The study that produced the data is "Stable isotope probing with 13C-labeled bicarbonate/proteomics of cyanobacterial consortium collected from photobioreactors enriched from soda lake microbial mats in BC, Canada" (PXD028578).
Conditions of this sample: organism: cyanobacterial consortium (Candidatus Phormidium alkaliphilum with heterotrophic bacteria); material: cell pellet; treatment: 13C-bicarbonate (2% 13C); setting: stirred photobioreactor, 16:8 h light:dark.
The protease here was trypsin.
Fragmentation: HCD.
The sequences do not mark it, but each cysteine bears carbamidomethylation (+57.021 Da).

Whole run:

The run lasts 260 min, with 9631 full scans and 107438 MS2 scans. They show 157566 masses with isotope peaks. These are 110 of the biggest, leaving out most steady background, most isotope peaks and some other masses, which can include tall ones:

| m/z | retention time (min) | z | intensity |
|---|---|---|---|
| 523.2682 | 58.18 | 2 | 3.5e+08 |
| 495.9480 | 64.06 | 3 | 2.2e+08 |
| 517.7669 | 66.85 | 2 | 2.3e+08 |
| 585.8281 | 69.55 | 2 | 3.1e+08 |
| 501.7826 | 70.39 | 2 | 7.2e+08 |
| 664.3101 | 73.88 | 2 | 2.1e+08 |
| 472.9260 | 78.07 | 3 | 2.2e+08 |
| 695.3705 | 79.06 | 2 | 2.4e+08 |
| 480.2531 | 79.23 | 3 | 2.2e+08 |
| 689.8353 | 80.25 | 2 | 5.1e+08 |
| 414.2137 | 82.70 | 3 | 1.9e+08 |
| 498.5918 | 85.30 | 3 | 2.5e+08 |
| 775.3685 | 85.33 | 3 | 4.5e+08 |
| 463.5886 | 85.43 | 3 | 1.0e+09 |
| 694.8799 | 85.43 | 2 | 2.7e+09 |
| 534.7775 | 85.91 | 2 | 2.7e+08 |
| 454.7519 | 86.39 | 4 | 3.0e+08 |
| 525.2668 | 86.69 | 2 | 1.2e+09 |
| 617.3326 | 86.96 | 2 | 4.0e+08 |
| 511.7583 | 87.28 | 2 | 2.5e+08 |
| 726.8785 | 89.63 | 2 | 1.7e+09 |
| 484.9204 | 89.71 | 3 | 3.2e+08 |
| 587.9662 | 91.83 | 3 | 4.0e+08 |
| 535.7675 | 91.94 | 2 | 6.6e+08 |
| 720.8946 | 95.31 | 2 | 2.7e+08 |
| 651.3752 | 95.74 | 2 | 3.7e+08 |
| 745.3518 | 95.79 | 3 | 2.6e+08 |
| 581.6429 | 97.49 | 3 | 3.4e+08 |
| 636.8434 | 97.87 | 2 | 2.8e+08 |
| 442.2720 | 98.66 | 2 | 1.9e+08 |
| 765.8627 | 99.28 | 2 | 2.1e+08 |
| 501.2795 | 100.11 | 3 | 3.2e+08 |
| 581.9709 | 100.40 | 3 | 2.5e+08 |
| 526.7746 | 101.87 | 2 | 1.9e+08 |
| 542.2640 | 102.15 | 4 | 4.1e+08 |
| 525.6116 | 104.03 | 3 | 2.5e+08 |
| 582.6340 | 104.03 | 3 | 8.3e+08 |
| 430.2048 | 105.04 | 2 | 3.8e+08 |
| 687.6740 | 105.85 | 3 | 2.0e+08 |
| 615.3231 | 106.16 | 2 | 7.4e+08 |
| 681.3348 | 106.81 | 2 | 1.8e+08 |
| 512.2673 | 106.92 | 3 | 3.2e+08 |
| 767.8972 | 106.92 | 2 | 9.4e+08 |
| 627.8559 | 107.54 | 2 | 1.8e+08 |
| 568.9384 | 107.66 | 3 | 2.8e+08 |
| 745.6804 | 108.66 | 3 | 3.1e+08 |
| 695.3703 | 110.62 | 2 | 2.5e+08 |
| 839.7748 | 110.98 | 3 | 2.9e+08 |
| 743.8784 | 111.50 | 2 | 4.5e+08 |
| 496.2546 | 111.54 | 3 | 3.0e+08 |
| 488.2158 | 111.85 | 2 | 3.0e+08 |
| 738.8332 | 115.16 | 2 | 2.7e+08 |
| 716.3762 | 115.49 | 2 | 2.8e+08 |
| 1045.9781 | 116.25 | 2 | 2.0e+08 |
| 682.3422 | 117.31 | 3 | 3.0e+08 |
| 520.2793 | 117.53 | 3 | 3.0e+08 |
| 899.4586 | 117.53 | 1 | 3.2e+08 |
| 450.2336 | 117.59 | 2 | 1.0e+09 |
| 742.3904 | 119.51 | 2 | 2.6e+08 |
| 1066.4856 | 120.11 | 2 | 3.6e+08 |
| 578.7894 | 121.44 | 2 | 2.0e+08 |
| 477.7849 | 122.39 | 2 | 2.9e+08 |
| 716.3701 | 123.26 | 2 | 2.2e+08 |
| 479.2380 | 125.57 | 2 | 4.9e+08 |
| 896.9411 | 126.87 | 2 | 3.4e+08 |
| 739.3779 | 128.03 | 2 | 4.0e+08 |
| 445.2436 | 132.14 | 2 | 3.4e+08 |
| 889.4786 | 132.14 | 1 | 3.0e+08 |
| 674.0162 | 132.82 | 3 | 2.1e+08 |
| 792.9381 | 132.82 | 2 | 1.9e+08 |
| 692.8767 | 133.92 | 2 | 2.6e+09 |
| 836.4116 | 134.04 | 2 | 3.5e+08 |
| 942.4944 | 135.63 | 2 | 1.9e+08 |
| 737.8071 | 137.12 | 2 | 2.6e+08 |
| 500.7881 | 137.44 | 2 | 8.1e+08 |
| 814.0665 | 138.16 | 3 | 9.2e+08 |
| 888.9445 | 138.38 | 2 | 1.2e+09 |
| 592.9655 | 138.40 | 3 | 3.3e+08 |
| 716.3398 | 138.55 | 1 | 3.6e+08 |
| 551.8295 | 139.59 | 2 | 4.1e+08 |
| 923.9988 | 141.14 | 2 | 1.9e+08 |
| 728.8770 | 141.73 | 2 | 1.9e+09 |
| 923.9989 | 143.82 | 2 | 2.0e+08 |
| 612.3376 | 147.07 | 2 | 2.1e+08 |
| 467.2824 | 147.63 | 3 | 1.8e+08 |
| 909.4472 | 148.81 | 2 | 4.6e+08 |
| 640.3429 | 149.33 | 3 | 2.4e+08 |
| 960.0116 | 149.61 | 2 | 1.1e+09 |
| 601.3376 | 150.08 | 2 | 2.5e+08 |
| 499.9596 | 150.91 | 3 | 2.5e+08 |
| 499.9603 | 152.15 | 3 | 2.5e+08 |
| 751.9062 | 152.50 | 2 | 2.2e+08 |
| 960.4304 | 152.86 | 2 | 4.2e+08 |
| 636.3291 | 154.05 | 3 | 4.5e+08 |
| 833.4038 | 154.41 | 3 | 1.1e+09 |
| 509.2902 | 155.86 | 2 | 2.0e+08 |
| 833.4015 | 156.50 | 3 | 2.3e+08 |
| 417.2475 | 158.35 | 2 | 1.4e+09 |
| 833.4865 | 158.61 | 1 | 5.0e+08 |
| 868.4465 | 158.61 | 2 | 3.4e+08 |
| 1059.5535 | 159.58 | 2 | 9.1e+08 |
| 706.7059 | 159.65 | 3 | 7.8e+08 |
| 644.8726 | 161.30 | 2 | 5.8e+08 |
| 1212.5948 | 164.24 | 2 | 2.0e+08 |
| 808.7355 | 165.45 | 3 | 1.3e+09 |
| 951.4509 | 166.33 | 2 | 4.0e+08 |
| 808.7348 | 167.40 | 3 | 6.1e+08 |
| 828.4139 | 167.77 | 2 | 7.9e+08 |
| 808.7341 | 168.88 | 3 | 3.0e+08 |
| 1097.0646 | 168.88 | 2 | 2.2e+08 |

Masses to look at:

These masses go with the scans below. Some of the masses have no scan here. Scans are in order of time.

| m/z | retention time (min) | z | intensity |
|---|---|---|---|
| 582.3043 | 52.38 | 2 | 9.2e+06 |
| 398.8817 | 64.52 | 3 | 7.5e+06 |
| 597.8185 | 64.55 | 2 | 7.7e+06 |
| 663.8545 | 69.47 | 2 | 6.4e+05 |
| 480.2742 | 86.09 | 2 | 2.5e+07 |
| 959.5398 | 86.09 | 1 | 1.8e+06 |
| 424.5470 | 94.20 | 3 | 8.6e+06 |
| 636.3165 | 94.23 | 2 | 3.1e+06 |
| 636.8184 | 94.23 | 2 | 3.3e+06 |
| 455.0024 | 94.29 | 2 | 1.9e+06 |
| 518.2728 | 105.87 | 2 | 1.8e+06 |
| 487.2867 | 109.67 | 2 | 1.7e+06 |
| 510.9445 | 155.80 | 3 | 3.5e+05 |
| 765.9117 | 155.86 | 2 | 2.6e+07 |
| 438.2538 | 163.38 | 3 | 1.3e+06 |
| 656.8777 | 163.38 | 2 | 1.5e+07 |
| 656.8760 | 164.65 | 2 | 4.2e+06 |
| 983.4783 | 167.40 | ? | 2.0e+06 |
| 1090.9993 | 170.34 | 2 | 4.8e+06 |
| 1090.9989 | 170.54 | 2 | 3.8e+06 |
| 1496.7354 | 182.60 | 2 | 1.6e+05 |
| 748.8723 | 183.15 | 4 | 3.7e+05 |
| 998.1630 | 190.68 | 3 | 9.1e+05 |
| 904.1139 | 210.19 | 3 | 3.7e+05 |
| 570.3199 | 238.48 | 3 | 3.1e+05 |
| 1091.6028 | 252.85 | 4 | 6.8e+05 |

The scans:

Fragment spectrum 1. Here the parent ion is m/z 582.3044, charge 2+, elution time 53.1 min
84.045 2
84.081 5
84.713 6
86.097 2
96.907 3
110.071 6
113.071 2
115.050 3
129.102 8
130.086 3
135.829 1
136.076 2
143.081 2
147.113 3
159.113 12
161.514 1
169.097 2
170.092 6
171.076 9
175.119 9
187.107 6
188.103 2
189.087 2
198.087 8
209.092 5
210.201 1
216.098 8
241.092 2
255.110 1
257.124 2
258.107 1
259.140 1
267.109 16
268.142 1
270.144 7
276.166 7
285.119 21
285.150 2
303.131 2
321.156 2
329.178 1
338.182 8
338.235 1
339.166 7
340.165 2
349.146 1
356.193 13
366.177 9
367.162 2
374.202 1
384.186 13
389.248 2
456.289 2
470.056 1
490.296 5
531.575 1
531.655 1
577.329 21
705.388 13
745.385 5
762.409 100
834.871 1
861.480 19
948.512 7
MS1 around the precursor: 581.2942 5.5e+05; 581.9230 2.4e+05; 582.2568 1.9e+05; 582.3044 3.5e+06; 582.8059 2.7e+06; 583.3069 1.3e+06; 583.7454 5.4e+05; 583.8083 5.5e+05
Assigned peaks: 175.119 y1 +R, 276.166 y2 +T, 389.248 y3 +L, 490.296 y4 +T, 577.329 y5 +S, 705.388 y6 +Q, 762.409 y7 +G, 861.480 y8 +V, 948.512 y9 +S, 115.050 b2 +GG, 216.098 b3 +T, 303.131 b4 +S, 259.140 y2-NH3, 745.385 y7-NH3, 198.087 b3-H2O, 285.119 b4-H2O, 384.186 b5-H2O, 188.103 a3, 159.113 int. SV-CO, 169.097 int. SV-H2O, 171.076 int. TS-H2O, 187.107 int. SV, 189.087 int. TS, 84.045 Q-NH3 immonium, 86.097 L/I immonium
Assignment: GGTSVGQSTLTR
How sure: 99%

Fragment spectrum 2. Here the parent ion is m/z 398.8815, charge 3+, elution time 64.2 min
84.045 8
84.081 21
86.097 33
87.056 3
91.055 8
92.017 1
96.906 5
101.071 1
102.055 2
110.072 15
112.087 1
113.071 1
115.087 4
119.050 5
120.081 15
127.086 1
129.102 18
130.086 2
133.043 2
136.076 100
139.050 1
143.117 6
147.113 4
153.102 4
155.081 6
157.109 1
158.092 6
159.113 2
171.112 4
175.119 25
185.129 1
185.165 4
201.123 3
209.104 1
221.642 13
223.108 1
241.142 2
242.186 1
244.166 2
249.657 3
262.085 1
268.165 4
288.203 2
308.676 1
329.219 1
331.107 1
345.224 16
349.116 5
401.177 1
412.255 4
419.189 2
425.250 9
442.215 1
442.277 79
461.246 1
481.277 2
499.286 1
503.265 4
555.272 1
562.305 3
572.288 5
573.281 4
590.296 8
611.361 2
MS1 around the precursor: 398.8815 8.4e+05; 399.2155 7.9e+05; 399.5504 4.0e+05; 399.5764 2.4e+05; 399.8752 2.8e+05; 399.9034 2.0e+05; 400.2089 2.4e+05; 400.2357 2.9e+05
Assigned peaks: 175.119 y1 +R, 288.203 y2 +I, 345.224 y3 +G, 442.277 y4 +P, 221.642 y4++, 242.186 b2 +KL, 503.265 b4 +TC, 590.296 b5 +S, 157.109 y1-H2O, 158.092 y1-NH3, 425.250 y4-NH3, 572.288 b5-H2O, 562.305 a5, 127.086 int. PG-CO, 143.117 int. GI-CO, 155.081 int. PG, 171.112 int. GI, 262.085 int. TC, 268.165 int. PGI, 331.107 int. TCS-H2O, 349.116 int. TCS, 84.081 K-NH3 immonium, 86.097 L/I immonium, 112.087 R-NH3 immonium, 133.043 C(cam) immonium, 136.076 Y immonium
Assignment: KLTCSYPGIR
How sure: 99%

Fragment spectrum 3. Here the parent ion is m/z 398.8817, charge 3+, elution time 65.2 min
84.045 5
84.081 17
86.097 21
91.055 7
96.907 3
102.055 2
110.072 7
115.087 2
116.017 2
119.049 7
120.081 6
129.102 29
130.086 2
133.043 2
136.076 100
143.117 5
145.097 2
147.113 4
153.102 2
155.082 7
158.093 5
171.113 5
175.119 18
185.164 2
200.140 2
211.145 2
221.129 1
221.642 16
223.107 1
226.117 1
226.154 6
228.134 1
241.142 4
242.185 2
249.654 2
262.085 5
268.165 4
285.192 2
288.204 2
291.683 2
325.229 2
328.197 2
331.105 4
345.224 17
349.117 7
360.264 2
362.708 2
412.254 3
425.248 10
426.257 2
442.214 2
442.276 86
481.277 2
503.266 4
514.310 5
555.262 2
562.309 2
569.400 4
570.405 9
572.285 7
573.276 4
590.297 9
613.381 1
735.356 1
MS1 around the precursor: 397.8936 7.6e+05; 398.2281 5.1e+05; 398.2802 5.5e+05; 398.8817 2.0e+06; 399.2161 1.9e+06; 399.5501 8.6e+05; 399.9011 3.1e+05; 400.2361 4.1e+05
Same precursor as scan 2. Recurring here: that scan's b2, b4, b5, y1, y2, y3, y4 and y4++.
Assigned peaks: 175.119 y1 +R, 288.204 y2 +I, 345.224 y3 +G, 442.276 y4 +P, 221.642 y4++, 242.185 b2 +KL, 503.266 b4 +TC, 590.297 b5 +S, 158.093 y1-NH3, 328.197 y3-NH3, 425.248 y4-NH3, 572.285 b5-H2O, 735.356 b6-H2O, 143.117 int. GI-CO, 155.082 int. PG, 171.113 int. GI, 262.085 int. TC, 268.165 int. PGI, 331.105 int. TCS-H2O, 349.117 int. TCS, 84.081 K-NH3 immonium, 86.097 L/I immonium, 133.043 C(cam) immonium, 136.076 Y immonium
Assignment: KLTCSYPGIR
How sure: 99%

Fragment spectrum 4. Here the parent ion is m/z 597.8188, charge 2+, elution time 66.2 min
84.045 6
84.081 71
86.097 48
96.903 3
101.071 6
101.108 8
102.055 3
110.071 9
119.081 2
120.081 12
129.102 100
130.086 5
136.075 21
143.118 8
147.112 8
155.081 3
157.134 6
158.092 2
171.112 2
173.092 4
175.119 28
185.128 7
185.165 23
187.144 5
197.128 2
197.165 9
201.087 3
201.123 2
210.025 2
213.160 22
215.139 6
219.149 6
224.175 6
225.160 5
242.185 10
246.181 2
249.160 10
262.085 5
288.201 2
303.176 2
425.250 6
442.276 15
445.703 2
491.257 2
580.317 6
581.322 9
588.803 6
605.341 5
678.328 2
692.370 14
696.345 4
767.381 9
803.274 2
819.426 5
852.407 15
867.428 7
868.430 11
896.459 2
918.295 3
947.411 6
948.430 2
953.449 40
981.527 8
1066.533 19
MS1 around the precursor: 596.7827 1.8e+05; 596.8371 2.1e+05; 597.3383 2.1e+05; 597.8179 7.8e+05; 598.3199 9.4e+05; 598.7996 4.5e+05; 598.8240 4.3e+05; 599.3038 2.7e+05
The same neutral mass as scan 3, in a different charge state. The peaks in common include that scan's b2, y1, y2 and y4.
Assigned peaks: 175.119 y1 +R, 288.201 y2 +I, 442.276 y4 +PG, 605.341 y5 +Y, 303.176 y5++, 692.370 y6 +S, 852.407 y7 +C, 953.449 y8 +T, 1066.533 y9 +L, 242.185 b2 +KL, 158.092 y1-NH3, 425.250 y4-NH3, 224.175 b2-H2O, 225.160 b2-NH3, 445.703 b8-NH3++, 101.108 a1, 588.803 prec-H2O++, 84.081 K-NH3 immonium, 86.097 L/I immonium, 136.075 Y immonium
Assignment: KLTCSYPGIR
How sure: 99%

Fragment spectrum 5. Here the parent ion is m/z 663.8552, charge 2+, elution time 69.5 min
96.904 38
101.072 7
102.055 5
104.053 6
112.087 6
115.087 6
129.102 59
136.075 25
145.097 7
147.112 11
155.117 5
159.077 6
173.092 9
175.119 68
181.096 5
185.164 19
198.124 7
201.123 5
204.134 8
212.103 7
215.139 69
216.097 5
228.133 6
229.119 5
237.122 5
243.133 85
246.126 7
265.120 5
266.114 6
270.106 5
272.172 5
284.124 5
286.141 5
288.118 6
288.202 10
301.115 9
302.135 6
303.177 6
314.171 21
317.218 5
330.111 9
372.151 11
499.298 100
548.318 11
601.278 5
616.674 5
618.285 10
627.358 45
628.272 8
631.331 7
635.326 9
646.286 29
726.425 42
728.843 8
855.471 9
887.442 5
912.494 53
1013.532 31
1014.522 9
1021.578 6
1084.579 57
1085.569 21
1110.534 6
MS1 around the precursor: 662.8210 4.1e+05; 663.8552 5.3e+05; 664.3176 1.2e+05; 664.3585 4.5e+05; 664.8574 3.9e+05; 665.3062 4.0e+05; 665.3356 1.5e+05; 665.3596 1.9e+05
Assigned peaks: 175.119 y1 +R, 303.177 y2 +Q, 499.298 y4 +PV, 627.358 y5 +Q, 726.425 y6 +V, 855.471 y7 +E, 912.494 y8 +G, 1013.532 y9 +T, 1084.579 y10 +A, 243.133 b2 +IE, 314.171 b3 +A, 601.278 b6 +TGE, 215.139 a2, 145.097 int. AT-CO, 159.077 int. TG, 173.092 int. AT, 201.123 int. EV-CO, 228.133 int. VQ, 229.119 int. EV, 270.106 int. TGE-H2O, 284.124 int. EAT-H2O, 286.141 int. GEV, 288.118 int. TGE, 302.135 int. EAT, 101.072 Q immonium, 102.055 E immonium, 112.087 R-NH3 immonium
Assignment: IEATGEVQPVQR
How sure: 99%

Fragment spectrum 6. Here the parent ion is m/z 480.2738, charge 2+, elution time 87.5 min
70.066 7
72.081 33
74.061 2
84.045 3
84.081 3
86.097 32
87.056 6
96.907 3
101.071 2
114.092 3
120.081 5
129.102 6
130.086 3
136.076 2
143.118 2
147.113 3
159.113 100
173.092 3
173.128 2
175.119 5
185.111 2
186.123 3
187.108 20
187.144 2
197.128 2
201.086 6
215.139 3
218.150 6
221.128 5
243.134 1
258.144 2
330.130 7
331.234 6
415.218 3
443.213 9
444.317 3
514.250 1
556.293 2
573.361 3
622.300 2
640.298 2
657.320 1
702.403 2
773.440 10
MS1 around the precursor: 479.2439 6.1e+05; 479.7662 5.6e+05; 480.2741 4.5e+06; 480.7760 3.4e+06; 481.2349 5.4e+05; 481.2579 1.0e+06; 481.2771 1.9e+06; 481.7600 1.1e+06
Assigned peaks: 147.113 y1 +K, 218.150 y2 +A, 331.234 y3 +I, 444.317 y4 +I, 573.361 y5 +E, 702.403 y6 +E, 773.440 y7 +A, 187.108 b2 +SV, 258.144 b3 +A, 129.102 y1-H2O, 130.086 y1-NH3, 159.113 a2, 173.092 int. AE-CO, 201.086 int. AE, 215.139 int. EI-CO, 243.134 int. EI, 330.130 int. AEE, 443.213 int. AEEI, 72.081 V immonium, 84.045 E-H2O immonium, 84.081 K-NH3 immonium, 86.097 L/I immonium
Assignment: SVAEEIIAK
How sure: 99%

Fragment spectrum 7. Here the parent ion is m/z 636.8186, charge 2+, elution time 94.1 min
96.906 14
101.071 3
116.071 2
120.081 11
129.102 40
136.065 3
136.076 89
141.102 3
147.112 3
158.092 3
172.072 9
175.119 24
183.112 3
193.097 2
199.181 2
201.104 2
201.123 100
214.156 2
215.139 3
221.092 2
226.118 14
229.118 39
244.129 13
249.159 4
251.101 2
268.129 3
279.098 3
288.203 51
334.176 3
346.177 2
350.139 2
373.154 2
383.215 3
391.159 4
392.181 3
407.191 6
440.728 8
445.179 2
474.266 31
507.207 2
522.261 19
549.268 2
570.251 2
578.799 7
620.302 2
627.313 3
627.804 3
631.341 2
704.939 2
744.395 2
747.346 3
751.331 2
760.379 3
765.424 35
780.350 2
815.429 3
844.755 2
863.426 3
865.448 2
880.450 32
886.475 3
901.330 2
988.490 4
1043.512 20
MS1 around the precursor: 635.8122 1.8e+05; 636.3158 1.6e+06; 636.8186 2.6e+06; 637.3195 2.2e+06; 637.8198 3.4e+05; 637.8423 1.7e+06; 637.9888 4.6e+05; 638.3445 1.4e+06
Assigned peaks: 175.119 y1 +R, 288.203 y2 +L, 474.266 y4 +GE, 765.424 y6 +KY, 383.215 y6++, 880.450 y7 +D, 440.728 y7++, 1043.512 y8 +Y, 522.261 y8++, 578.799 y9++ +L, 229.118 b2 +DL, 392.181 b3 +Y, 507.207 b4 +D, 158.092 y1-NH3, 620.302 y5-NH3, 863.426 y7-NH3, 780.350 b6-H2O, 201.123 a2, 627.313 prec-H2O++, 627.804 prec-NH3++, 193.097 int. YG-CO, 221.092 int. YG, 244.129 int. DK, 251.101 int. YD-CO, 279.098 int. YD, 407.191 int. YDK, 570.251 int. YDKY, 136.076 Y immonium
Assignment: DLYDKYGELR isolated at M+1
How sure: 99%

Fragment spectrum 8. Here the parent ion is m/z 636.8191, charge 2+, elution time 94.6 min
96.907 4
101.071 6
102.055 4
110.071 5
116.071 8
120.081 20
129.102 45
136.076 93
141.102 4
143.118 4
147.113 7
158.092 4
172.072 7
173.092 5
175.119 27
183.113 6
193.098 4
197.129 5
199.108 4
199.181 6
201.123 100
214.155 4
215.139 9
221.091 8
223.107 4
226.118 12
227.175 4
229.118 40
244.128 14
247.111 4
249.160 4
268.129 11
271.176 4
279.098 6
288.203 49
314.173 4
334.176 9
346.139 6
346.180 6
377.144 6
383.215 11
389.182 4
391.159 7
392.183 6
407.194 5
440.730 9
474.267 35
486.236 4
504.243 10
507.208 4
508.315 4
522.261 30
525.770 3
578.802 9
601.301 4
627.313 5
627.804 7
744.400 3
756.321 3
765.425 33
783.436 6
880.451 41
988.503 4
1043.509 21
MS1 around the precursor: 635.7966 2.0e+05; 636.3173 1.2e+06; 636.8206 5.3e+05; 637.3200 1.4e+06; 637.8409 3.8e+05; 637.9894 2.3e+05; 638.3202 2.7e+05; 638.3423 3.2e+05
Assigned peaks: 175.119 y1 +R, 288.203 y2 +L, 474.267 y4 +GE, 765.425 y6 +KY, 383.215 y6++, 880.451 y7 +D, 440.730 y7++, 1043.509 y8 +Y, 522.261 y8++, 578.802 y9++ +L, 229.118 b2 +DL, 392.183 b3 +Y, 507.208 b4 +D, 158.092 y1-NH3, 271.176 y2-NH3, 201.123 a2, 627.313 prec-H2O++, 627.804 prec-NH3++, 193.098 int. YG-CO, 221.091 int. YG, 244.128 int. DK, 279.098 int. YD, 407.194 int. YDK, 102.055 E immonium, 136.076 Y immonium
Assignment: DLYDKYGELR isolated at M+1
How sure: 99%

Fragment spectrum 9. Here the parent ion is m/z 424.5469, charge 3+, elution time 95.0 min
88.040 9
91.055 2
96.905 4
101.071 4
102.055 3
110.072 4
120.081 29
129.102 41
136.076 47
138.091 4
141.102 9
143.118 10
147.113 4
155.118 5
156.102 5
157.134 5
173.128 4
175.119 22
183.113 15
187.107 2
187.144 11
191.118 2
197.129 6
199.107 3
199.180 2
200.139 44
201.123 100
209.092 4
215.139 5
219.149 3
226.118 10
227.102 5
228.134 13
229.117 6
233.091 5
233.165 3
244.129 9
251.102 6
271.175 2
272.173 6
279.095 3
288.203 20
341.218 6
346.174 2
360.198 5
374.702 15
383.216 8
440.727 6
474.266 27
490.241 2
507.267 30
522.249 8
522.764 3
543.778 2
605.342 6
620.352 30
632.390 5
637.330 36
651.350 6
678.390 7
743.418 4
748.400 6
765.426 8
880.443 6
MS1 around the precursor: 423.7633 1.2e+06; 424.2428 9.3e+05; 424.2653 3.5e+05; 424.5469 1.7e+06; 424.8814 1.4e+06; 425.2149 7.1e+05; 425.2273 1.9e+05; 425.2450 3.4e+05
Assigned peaks: 175.119 y1 +R, 288.203 y2 +L, 474.266 y4 +GE, 637.330 y5 +Y, 765.426 y6 +K, 383.216 y6++, 880.443 y7 +D, 440.727 y7++, 229.117 b2 +DL, 271.175 y2-NH3, 748.400 y6-NH3, 374.702 y6-NH3++, 88.040 a1, 201.123 a2, 244.129 int. DK, 251.102 int. YD-CO, 279.095 int. YD, 102.055 E immonium, 136.076 Y immonium
Assignment: DLYDKYGELR
How sure: 99%

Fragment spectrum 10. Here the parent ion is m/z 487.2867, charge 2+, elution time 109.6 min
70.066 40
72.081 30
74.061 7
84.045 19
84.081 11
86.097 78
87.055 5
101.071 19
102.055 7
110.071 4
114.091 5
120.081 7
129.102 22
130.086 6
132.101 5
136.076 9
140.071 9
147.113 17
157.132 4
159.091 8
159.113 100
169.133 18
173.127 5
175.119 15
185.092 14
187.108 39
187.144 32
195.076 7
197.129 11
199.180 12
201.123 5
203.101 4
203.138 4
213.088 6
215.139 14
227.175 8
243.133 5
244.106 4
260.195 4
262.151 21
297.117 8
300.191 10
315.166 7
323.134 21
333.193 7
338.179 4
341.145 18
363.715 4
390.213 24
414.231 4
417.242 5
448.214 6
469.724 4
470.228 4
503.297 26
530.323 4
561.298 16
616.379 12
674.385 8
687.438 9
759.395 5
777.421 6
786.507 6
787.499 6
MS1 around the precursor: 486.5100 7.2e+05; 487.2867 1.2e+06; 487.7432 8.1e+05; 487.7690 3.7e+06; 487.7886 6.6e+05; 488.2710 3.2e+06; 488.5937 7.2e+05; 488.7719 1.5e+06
Assigned peaks: 175.119 y1 +R, 262.151 y2 +S, 448.214 y4 +AD, 561.298 y5 +I, 674.385 y6 +L, 187.108 b2 +SV, 300.191 b3 +L, 159.113 a2, 72.081 V immonium, 86.097 L/I immonium
Assignment: SVLLIADSR
How sure: 99%

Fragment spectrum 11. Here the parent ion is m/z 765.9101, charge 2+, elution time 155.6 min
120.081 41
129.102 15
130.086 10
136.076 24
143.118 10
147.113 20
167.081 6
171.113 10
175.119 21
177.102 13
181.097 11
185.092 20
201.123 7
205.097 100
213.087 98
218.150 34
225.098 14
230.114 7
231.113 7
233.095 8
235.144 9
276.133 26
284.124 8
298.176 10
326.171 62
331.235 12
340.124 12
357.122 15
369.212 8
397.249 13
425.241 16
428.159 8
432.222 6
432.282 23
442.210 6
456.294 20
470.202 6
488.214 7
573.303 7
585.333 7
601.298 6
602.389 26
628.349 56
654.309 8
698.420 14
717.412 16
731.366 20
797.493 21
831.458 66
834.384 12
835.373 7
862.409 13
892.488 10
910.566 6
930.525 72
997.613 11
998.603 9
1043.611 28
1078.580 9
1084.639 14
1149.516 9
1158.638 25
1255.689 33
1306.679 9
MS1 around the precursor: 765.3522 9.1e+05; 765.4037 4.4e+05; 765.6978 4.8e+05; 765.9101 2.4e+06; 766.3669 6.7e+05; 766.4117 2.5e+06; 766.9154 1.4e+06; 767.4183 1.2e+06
Assigned peaks: 147.113 y1 +K, 218.150 y2 +A, 331.235 y3 +I, 432.282 y4 +T, 602.389 y6 +GI, 717.412 y7 +D, 831.458 y8 +N, 930.525 y9 +V, 1043.611 y10 +I, 1158.638 y11 +D, 1255.689 y12 +P, 628.349 y12++, 205.097 b2 +FG, 276.133 b3 +A, 488.214 b5 +PD, 601.298 b6 +I, 129.102 y1-H2O, 130.086 y1-NH3, 201.123 y2-NH3, 470.202 b5-H2O, 177.102 a2, 573.303 a6, 143.118 int. GI-CO, 171.113 int. GI, 185.092 int. PD-CO, 213.087 int. PD, 284.124 int. APD, 326.171 int. PDI, 425.241 int. PDIV, 654.309 int. PDIVND, 120.081 F immonium
Assignment: FGAPDIVNDGITIAK
How sure: 99%

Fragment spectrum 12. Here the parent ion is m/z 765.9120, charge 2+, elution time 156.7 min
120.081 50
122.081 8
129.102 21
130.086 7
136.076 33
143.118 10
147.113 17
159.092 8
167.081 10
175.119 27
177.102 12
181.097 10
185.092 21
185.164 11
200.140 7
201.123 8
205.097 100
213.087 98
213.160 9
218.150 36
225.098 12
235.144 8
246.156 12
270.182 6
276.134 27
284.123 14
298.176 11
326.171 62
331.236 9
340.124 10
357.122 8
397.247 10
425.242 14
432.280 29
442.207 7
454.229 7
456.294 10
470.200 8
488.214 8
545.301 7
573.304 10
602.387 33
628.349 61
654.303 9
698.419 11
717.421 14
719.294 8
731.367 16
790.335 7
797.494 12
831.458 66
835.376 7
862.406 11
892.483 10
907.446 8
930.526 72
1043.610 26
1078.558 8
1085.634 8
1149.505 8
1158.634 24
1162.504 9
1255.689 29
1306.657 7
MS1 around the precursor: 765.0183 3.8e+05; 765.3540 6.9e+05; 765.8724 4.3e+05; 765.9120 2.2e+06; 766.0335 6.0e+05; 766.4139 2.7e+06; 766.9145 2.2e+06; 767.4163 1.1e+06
Same precursor as scan 11. Recurring here: that scan's y6, y7, y8, y9, y10, y11, y12 and y12++.
Assigned peaks: 147.113 y1 +K, 218.150 y2 +A, 331.236 y3 +I, 432.280 y4 +T, 602.387 y6 +GI, 717.421 y7 +D, 831.458 y8 +N, 930.526 y9 +V, 1043.610 y10 +I, 1158.634 y11 +D, 1255.689 y12 +P, 628.349 y12++, 205.097 b2 +FG, 276.134 b3 +A, 488.214 b5 +PD, 129.102 y1-H2O, 130.086 y1-NH3, 200.140 y2-H2O, 201.123 y2-NH3, 470.200 b5-H2O, 177.102 a2, 185.092 int. PD-CO, 185.164 int. IV-CO, 213.087 int. PD, 213.160 int. IV, 284.123 int. APD, 326.171 int. PDI, 425.242 int. PDIV, 120.081 F immonium
Assignment: FGAPDIVNDGITIAK
How sure: 99%

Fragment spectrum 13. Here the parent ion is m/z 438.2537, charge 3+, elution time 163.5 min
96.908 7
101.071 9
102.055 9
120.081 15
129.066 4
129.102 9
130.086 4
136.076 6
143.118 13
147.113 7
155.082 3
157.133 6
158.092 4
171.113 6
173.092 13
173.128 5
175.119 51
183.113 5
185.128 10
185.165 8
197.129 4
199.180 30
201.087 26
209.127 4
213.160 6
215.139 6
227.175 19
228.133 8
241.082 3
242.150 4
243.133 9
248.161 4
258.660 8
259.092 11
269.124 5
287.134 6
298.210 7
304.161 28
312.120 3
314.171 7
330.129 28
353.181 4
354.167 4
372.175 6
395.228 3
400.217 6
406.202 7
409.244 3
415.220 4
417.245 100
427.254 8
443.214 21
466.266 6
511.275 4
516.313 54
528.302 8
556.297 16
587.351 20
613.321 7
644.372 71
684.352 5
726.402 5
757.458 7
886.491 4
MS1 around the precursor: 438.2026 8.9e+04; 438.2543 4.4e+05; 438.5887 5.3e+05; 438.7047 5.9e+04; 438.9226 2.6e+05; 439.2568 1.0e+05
Assigned peaks: 175.119 y1 +R, 304.161 y2 +E, 417.245 y3 +L, 209.127 y3++, 516.313 y4 +V, 258.660 y4++, 587.351 y5 +A, 644.372 y6 +G, 757.458 y7 +I, 886.491 y8 +E, 227.175 b2 +IL, 298.210 b3 +A, 427.254 b4 +E, 556.297 b5 +E, 726.402 b7 +IG, 158.092 y1-NH3, 287.134 y2-NH3, 400.217 y3-NH3, 409.244 b4-H2O, 199.180 a2, 528.302 a5, 101.071 int. GA-CO, 129.066 int. GA, 143.118 int. IG-CO, 157.133 int. LA-CO, 171.113 int. IG, 173.092 int. AE-CO, 185.128 int. LA, 185.165 int. VL-CO, 201.087 int. AE, 213.160 int. VL, 215.139 int. EI-CO, 228.133 int. GAV, 241.082 int. EE-H2O, 242.150 int. IGA, 243.133 int. EI, 259.092 int. EE, 312.120 int. AEE-H2O, 314.171 int. LAE, 330.129 int. AEE, 354.167 int. EEI-H2O, 372.175 int. EEI, 443.214 int. LAEE, 102.055 E immonium
Assignment: ILAEEIGAVLER
How sure: 99%

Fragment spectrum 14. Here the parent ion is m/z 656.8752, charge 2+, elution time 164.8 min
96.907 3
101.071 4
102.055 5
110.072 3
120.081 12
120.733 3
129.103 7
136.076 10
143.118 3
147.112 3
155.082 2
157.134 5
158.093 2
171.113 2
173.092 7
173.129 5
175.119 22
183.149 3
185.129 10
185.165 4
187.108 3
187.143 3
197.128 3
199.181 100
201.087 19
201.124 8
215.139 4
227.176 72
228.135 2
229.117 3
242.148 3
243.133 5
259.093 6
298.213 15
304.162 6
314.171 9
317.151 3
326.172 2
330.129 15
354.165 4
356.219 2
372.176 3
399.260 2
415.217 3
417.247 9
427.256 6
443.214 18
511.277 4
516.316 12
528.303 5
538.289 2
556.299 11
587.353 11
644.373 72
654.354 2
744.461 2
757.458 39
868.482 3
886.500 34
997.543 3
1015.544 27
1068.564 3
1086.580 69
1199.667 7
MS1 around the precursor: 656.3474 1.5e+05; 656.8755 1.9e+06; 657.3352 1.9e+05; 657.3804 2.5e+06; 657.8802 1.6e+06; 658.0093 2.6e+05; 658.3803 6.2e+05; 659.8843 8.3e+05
The same neutral mass as scan 13, at another charge. The peaks in common include that scan's y1, y2, y3, y4, y5, y6, y7 and y8.
Assigned peaks: 175.119 y1 +R, 304.162 y2 +E, 417.247 y3 +L, 516.316 y4 +V, 587.353 y5 +A, 644.373 y6 +G, 757.458 y7 +I, 886.500 y8 +E, 1015.544 y9 +E, 1086.580 y10 +A, 1199.667 y11 +L, 227.176 b2 +IL, 298.213 b3 +A, 427.256 b4 +E, 556.299 b5 +E, 158.093 y1-NH3, 868.482 y8-H2O, 1068.564 y10-H2O, 538.289 b5-H2O, 199.181 a2, 399.260 a4, 528.303 a5, 143.118 int. IG-CO, 157.134 int. LA-CO, 171.113 int. IG, 173.092 int. AE-CO, 185.129 int. LA, 201.087 int. AE, 215.139 int. EI-CO, 228.135 int. GAV, 242.148 int. IGA, 243.133 int. EI, 259.093 int. EE, 314.171 int. LAE, 330.129 int. AEE, 354.165 int. EEI-H2O, 372.176 int. EEI, 443.214 int. LAEE, 102.055 E immonium
Assignment: ILAEEIGAVLER
How sure: 99%

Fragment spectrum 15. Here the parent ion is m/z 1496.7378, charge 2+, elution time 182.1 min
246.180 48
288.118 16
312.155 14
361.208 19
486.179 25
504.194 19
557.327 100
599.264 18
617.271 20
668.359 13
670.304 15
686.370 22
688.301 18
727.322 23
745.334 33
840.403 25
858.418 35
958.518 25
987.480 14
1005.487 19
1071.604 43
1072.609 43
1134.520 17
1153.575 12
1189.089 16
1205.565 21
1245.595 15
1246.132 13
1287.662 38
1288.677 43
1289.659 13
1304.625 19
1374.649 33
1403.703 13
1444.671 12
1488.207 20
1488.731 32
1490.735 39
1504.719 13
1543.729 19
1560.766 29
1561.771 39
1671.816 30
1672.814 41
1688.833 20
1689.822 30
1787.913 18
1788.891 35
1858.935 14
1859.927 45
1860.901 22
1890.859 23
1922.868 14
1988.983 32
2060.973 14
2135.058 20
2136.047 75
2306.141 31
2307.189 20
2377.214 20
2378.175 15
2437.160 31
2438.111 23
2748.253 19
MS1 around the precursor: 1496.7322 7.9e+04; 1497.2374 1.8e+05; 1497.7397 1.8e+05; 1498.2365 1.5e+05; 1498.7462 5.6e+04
Assigned peaks: 246.180 y2 +VK, 361.208 y3 +D, 557.327 y5 +PV, 686.370 y6 +E, 958.518 y9 +GSK, 1071.604 y10 +L, 1287.662 y12 +TD, 1560.766 y15 +ASD, 1688.833 y16 +Q, 1787.913 y17 +V, 1858.935 y18 +A, 2135.058 y20 +FE, 504.194 b5, 617.271 b6 +I, 745.334 b8 +AG, 858.418 b9 +I, 1005.487 b10 +F, 1134.520 b11 +E, 1205.565 b12 +A, 1304.625 b13 +V, 668.359 y6-H2O, 1543.729 y15-NH3, 1671.816 y16-NH3, 486.179 b5-H2O, 599.264 b6-H2O, 670.304 b7-H2O, 727.322 b8-H2O, 840.403 b9-H2O, 987.480 b10-H2O, 1488.207 prec-NH3++, 288.118 int. SGE[Methyl], 312.155 int. PVD, 1072.609 y10 isotope, 1288.677 y12 isotope, 1561.771 y15 isotope, 1672.814 y16-NH3 isotope, 1689.822 y16 isotope
Assignment: SESGE[Methyl]IAGIFEAVQASDTDLGSKEPVDVK
How sure: 45%
Alternative assignments: SE[Methyl]SGEIAGIFEAVQASDTDLGSKEPVDVK, 45%
Same sequence; the site is what is uncertain.

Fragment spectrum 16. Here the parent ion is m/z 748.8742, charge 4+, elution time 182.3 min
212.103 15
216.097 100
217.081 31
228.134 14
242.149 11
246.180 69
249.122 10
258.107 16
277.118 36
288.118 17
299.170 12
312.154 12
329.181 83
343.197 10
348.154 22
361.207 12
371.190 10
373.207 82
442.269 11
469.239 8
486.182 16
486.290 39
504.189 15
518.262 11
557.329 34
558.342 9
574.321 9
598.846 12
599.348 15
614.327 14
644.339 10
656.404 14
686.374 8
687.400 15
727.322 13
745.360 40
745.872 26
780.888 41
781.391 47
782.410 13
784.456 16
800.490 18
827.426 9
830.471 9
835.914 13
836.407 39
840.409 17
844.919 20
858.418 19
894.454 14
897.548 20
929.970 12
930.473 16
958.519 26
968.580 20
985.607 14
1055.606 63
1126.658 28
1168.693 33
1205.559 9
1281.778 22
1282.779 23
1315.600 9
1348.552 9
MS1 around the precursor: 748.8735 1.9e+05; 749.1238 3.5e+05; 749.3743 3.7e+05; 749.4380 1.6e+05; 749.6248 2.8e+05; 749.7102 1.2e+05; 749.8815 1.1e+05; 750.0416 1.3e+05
Assigned peaks: 246.180 y2 +VK, 361.207 y3 +D, 557.329 y5 +PV, 686.374 y6 +E, 958.519 y9 +GSK, 644.339 y12++ +TDL, 780.888 y15++ +ASD, 844.919 y16++ +Q, 894.454 y17++ +V, 929.970 y18++ +A, 217.081 b2 +SE, 504.189 b5 +SGE[Methyl], 858.418 b9, 1205.559 b12 +FEA, 343.197 y3-H2O, 442.269 y4-H2O, 835.914 y16-H2O++, 836.407 y16-NH3++, 486.182 b5-H2O, 727.322 b8-H2O, 840.409 b9-H2O, 242.149 int. IAG, 288.118 int. SGE[Methyl], 299.170 int. AVQ, 312.154 int. PVD, 348.154 int. FEA, 781.391 y15++ isotope, 930.473 y18++ isotope
Assignment: SESGE[Methyl]IAGIFEAVQASDTDLGSKEPVDVK
How sure: 75%
Alternative assignments: SE[Methyl]SGEIAGIFEAVQASDTDLGSKEPVDVK, 10%
Same sequence; the site is what is uncertain.

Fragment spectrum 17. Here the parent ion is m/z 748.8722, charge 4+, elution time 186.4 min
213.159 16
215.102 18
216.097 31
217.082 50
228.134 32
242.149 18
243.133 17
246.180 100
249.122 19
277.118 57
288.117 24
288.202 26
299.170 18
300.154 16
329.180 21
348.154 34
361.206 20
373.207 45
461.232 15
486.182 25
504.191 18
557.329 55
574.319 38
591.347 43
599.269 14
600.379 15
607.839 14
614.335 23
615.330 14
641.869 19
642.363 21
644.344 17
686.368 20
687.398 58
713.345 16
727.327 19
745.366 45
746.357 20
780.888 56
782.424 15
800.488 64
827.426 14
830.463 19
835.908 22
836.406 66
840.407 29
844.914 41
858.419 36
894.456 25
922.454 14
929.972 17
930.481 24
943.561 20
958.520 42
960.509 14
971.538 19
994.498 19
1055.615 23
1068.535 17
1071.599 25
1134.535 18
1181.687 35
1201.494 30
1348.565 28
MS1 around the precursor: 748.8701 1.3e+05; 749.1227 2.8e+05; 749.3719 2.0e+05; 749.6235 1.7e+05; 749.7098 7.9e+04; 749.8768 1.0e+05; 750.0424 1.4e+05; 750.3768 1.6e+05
Assigned peaks: 246.180 y2 +VK, 361.206 y3 +D, 557.329 y5 +PV, 686.368 y6 +E, 958.520 y9 +GSK, 1071.599 y10 +L, 644.344 y12++ +TD, 745.366 y14++ +SD, 780.888 y15++ +A, 844.914 y16++ +Q, 894.456 y17++ +V, 929.972 y18++ +A, 994.498 y19++ +E, 217.082 b2 +SE, 504.191 b5 +SGE[Methyl], 858.419 b9, 1134.535 b11 +FE, 835.908 y16-H2O++, 836.406 y16-NH3++, 486.182 b5-H2O, 599.269 b6-H2O, 727.327 b8-H2O, 840.407 b9-H2O, 215.102 int. VD, 228.134 int. VQ, 242.149 int. IAG, 249.122 int. FE-CO, 277.118 int. FE, 288.117 int. SGE[Methyl], 299.170 int. AVQ, 300.154 int. EAV, 348.154 int. FEA, 930.481 y18++ isotope
Assignment: SESGE[Methyl]IAGIFEAVQASDTDLGSKEPVDVK
How sure: 80%
Alternative assignments: SE[Methyl]SGEIAGIFEAVQASDTDLGSKEPVDVK, 5%
Same sequence; the site is what is uncertain.

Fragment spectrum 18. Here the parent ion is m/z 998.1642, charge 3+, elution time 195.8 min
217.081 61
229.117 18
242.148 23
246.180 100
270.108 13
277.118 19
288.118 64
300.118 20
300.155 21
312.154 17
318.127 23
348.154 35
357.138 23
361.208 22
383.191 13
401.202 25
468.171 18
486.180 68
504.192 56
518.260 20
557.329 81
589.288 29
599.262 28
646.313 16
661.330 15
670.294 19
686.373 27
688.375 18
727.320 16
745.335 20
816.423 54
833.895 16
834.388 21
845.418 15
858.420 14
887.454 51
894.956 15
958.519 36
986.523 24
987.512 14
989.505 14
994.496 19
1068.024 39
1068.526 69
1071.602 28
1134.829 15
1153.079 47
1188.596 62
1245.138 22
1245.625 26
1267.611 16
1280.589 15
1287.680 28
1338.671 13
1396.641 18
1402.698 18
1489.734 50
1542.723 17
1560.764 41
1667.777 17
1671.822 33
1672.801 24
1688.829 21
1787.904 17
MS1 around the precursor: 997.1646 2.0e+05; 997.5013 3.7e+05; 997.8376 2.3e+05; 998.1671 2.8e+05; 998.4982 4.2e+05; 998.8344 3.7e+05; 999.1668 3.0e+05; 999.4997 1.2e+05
Assigned peaks: 246.180 y2 +VK, 361.208 y3 +D, 557.329 y5 +PV, 686.373 y6 +E, 958.519 y9 +GSK, 1071.602 y10 +L, 1287.680 y12 +TD, 1402.698 y13 +D, 1489.734 y14 +S, 1560.764 y15 +A, 1688.829 y16 +Q, 1787.904 y17 +V, 994.496 y19++ +EA, 1068.024 y20++ +F, 1153.079 y22++ +GI, 1188.596 y23++ +A, 1245.138 y24++ +I, 318.127 b3 +SE[Methyl]S, 504.192 b5 +GE, 745.335 b8 +IAG, 858.420 b9 +I, 300.118 b3-H2O, 357.138 b4-H2O, 486.180 b5-H2O, 599.262 b6-H2O, 727.320 b8-H2O, 217.081 int. DT, 229.117 int. DL, 242.148 int. IAG, 270.108 int. E[Methyl]SG-H2O, 277.118 int. FE, 288.118 int. E[Methyl]SG, 300.155 int. GEI, 312.154 int. PVD, 348.154 int. FEA, 1068.526 y20++ isotope
Assignment: SE[Methyl]SGEIAGIFEAVQASDTDLGSKEPVDVK
How sure: 50%

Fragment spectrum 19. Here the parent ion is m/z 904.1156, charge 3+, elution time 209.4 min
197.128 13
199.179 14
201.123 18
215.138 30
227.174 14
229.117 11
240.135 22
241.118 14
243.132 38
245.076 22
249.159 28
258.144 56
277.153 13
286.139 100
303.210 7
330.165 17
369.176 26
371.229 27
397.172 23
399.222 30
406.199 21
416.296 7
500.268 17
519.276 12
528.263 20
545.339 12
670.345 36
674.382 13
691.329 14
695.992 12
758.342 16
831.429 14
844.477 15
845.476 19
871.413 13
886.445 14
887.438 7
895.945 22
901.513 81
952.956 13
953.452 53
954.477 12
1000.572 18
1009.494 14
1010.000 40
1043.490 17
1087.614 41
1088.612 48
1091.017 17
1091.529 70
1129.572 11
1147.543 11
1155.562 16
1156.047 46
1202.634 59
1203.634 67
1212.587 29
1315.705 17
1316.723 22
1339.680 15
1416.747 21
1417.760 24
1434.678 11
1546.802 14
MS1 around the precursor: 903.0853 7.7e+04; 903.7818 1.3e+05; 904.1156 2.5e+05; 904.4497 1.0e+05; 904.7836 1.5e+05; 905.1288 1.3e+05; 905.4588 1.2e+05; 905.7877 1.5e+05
Assigned peaks: 303.210 y2 +KR, 416.296 y3 +L, 545.339 y4 +E, 674.382 y5 +E, 844.477 y7 +GL, 901.513 y8 +G, 1000.572 y9 +V, 1087.614 y10 +S, 1202.634 y11 +D, 1315.705 y12 +I, 1416.747 y13 +T, 952.956 y17++, 1009.494 y18++ +I, 1091.017 y19++ +Y, 1155.562 y20++ +E, 286.139 b3 +N[Deamidated]GI, 399.222 b4 +L, 528.263 b5 +E, 691.329 b6 +Y, 886.445 y16-H2O++, 258.144 a3, 371.229 a4, 500.268 a5, 330.165 int. TID, 406.199 int. LEY, 519.276 int. ILEY, 845.476 y7 isotope, 953.452 y17++ isotope, 1010.000 y18++ isotope, 1088.612 y10 isotope, 1203.634 y11 isotope, 1417.760 y13 isotope
Assignment: N[Deamidated]GILEYIDEDETIDSVGGLEELKR isolated at M+2
How sure: 90%

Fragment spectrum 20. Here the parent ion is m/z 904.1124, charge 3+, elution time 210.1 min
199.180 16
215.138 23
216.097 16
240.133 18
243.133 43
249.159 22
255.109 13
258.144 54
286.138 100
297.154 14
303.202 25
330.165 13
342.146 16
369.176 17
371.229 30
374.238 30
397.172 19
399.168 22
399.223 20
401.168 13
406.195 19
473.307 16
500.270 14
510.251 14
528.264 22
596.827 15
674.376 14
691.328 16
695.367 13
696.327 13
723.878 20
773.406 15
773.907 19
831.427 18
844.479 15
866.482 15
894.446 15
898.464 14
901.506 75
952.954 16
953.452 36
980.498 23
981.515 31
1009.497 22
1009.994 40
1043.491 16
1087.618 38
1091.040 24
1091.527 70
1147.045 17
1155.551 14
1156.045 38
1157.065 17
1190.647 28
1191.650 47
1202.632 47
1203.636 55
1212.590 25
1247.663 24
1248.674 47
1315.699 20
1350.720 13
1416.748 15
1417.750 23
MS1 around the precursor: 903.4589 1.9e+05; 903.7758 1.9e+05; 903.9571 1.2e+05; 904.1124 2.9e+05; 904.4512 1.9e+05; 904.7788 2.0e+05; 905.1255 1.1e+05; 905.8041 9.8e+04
Assigned peaks: 674.376 y5, 844.479 y7 +GL, 901.506 y8 +G, 1087.618 y10 +SV, 1202.632 y11 +D, 1416.748 y13 +TI, 773.406 y14++ +E, 952.954 y17++ +DED, 1009.497 y18++ +I, 1091.040 y19++ +Y, 1155.551 y20++ +E, 286.138 b3 +N[Deamidated]GI, 399.223 b4 +L, 528.264 b5 +E, 691.328 b6 +Y, 1147.045 y20-NH3++, 510.251 b5-H2O, 258.144 a3, 371.229 a4, 500.270 a5, 330.165 int. TID, 406.195 int. LEY, 773.907 y14++ isotope, 953.452 y17++ isotope, 1009.994 y18++ isotope, 1156.045 y20++ isotope, 1203.636 y11 isotope, 1417.750 y13 isotope
Assignment: N[Deamidated]GILEYIDEDETIDSVGGLEELKR isolated at M+2
How sure: 90%

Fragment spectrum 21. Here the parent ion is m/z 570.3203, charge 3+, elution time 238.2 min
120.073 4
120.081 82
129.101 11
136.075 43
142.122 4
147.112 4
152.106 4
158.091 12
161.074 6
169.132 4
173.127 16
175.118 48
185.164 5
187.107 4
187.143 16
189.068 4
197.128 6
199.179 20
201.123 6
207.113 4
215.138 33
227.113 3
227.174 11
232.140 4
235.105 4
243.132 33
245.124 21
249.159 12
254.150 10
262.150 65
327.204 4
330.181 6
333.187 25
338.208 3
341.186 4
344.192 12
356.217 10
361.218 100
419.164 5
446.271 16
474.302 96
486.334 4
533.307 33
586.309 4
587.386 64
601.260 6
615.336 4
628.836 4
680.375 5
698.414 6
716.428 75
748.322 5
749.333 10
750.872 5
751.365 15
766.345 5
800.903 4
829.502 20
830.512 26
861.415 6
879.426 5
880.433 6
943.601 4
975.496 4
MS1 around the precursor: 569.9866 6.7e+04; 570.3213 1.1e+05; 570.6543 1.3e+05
Assigned peaks: 175.118 y1 +R, 262.150 y2 +S, 361.218 y3 +V, 474.302 y4 +L, 587.386 y5 +L, 716.428 y6 +E, 215.138 b2 +LT, 766.345 b7, 879.426 b8 +L, 158.091 y1-NH3, 245.124 y2-NH3, 344.192 y3-NH3, 698.414 y6-H2O, 197.128 b2-H2O, 254.150 b3-H2O, 861.415 b8-H2O, 187.143 a2, 161.074 int. GM-CO, 173.127 int. SL-CO, 187.107 int. VS, 189.068 int. GM, 199.179 int. LL-CO, 201.123 int. SL, 207.113 int. FS-CO, 227.174 int. LL, 235.105 int. FS, 243.132 int. LE, 338.208 int. LLE-H2O, 356.217 int. LLE, 120.081 F immonium, 880.433 b8 isotope
Assignment: LTGMEFSLLELLVSR isolated at M+1
How sure: 99%

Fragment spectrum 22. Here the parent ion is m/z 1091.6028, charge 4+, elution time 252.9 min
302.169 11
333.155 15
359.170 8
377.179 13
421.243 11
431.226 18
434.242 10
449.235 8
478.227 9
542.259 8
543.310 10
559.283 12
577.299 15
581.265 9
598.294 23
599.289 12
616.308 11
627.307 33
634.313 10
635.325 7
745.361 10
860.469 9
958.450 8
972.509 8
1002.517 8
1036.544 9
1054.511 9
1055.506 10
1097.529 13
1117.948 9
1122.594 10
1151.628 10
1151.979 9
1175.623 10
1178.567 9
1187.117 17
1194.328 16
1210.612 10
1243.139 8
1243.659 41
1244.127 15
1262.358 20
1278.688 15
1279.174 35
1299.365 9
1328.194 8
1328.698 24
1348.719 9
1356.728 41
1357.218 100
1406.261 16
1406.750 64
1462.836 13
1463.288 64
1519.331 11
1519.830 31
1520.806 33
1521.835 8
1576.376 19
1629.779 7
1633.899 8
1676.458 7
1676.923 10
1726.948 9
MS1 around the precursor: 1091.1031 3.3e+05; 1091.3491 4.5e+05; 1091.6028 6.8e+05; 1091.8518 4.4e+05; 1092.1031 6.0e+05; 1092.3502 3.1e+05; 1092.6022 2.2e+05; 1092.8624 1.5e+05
Assigned peaks: 434.242 y4, 972.509 y16++, 1036.544 y17++ +K, 1122.594 y19++ +TA, 1187.117 y20++ +E, 1243.659 y21++ +I, 1279.174 y22++ +A, 1328.698 y23++ +V, 1357.218 y24++ +G, 1406.750 y25++ +V, 1463.288 y26++ +L, 1519.830 y27++ +I, 1117.948 y30+++ +SLL, 1726.948 y31++ +T, 1151.628 y31+++, 1194.328 y33+++ +GA, 1262.358 y35+++ +GF, 302.169 b3 +VTT, 449.235 b4 +F, 577.299 b5 +Q, 634.313 b6 +G, 1097.529 b11, 1210.612 b12 +L, 1576.376 b30++, 1676.458 b32++ +IS, 1348.719 y24-NH3++, 431.226 b4-H2O, 559.283 b5-H2O, 616.308 b6-H2O, 421.243 a4, 333.155 int. FQG, 359.170 int. TFQ-H2O, 377.179 int. TFQ, 478.227 int. TTFQ
Assignment: VTTFQGFGATSLLILVGVAIETAKQ[Deamidated]IQTYVISQRYEGMVK isolated at M+2
How sure: 45%
Alternative assignments: VTTFQGFGATSLLILVGVAIETAKQIQ[Deamidated]TYVISQRYEGMVK isolated at M+2, 45%

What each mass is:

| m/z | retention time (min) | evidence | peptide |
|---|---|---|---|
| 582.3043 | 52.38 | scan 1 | GGTSVGQSTLTR |
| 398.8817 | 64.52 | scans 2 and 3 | KLTCSYPGIR |
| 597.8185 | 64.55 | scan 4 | KLTCSYPGIR |
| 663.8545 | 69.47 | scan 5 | IEATGEVQPVQR |
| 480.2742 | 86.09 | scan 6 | SVAEEIIAK |
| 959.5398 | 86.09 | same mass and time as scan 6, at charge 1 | SVAEEIIAK |
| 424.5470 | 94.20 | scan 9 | DLYDKYGELR |
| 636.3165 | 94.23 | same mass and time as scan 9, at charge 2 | DLYDKYGELR |
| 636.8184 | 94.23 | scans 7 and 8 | DLYDKYGELR isolated at M+1 |
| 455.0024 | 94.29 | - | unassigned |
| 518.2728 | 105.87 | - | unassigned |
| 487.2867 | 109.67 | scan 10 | SVLLIADSR |
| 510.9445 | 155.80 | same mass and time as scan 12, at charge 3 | FGAPDIVNDGITIAK |
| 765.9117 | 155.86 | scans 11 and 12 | FGAPDIVNDGITIAK |
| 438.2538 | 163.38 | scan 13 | ILAEEIGAVLER |
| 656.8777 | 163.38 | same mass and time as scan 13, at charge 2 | ILAEEIGAVLER |
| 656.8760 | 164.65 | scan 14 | ILAEEIGAVLER |
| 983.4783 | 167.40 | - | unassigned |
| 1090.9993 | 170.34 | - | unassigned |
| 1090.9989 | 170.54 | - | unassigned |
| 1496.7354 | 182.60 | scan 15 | SESGE[Methyl]IAGIFEAVQASDTDLGSKEPVDVK (site uncertain) |
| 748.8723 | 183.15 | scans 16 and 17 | SESGE[Methyl]IAGIFEAVQASDTDLGSKEPVDVK (site uncertain) |
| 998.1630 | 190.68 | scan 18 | SE[Methyl]SGEIAGIFEAVQASDTDLGSKEPVDVK (uncertain) |
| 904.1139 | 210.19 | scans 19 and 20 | N[Deamidated]GILEYIDEDETIDSVGGLEELKR isolated at M+2 |
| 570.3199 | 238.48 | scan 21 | LTGMEFSLLELLVSR isolated at M+1 |
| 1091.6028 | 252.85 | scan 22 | VTTFQGFGATSLLILVGVAIETAKQ[Deamidated]IQTYVISQRYEGMVK isolated at M+2 (uncertain) |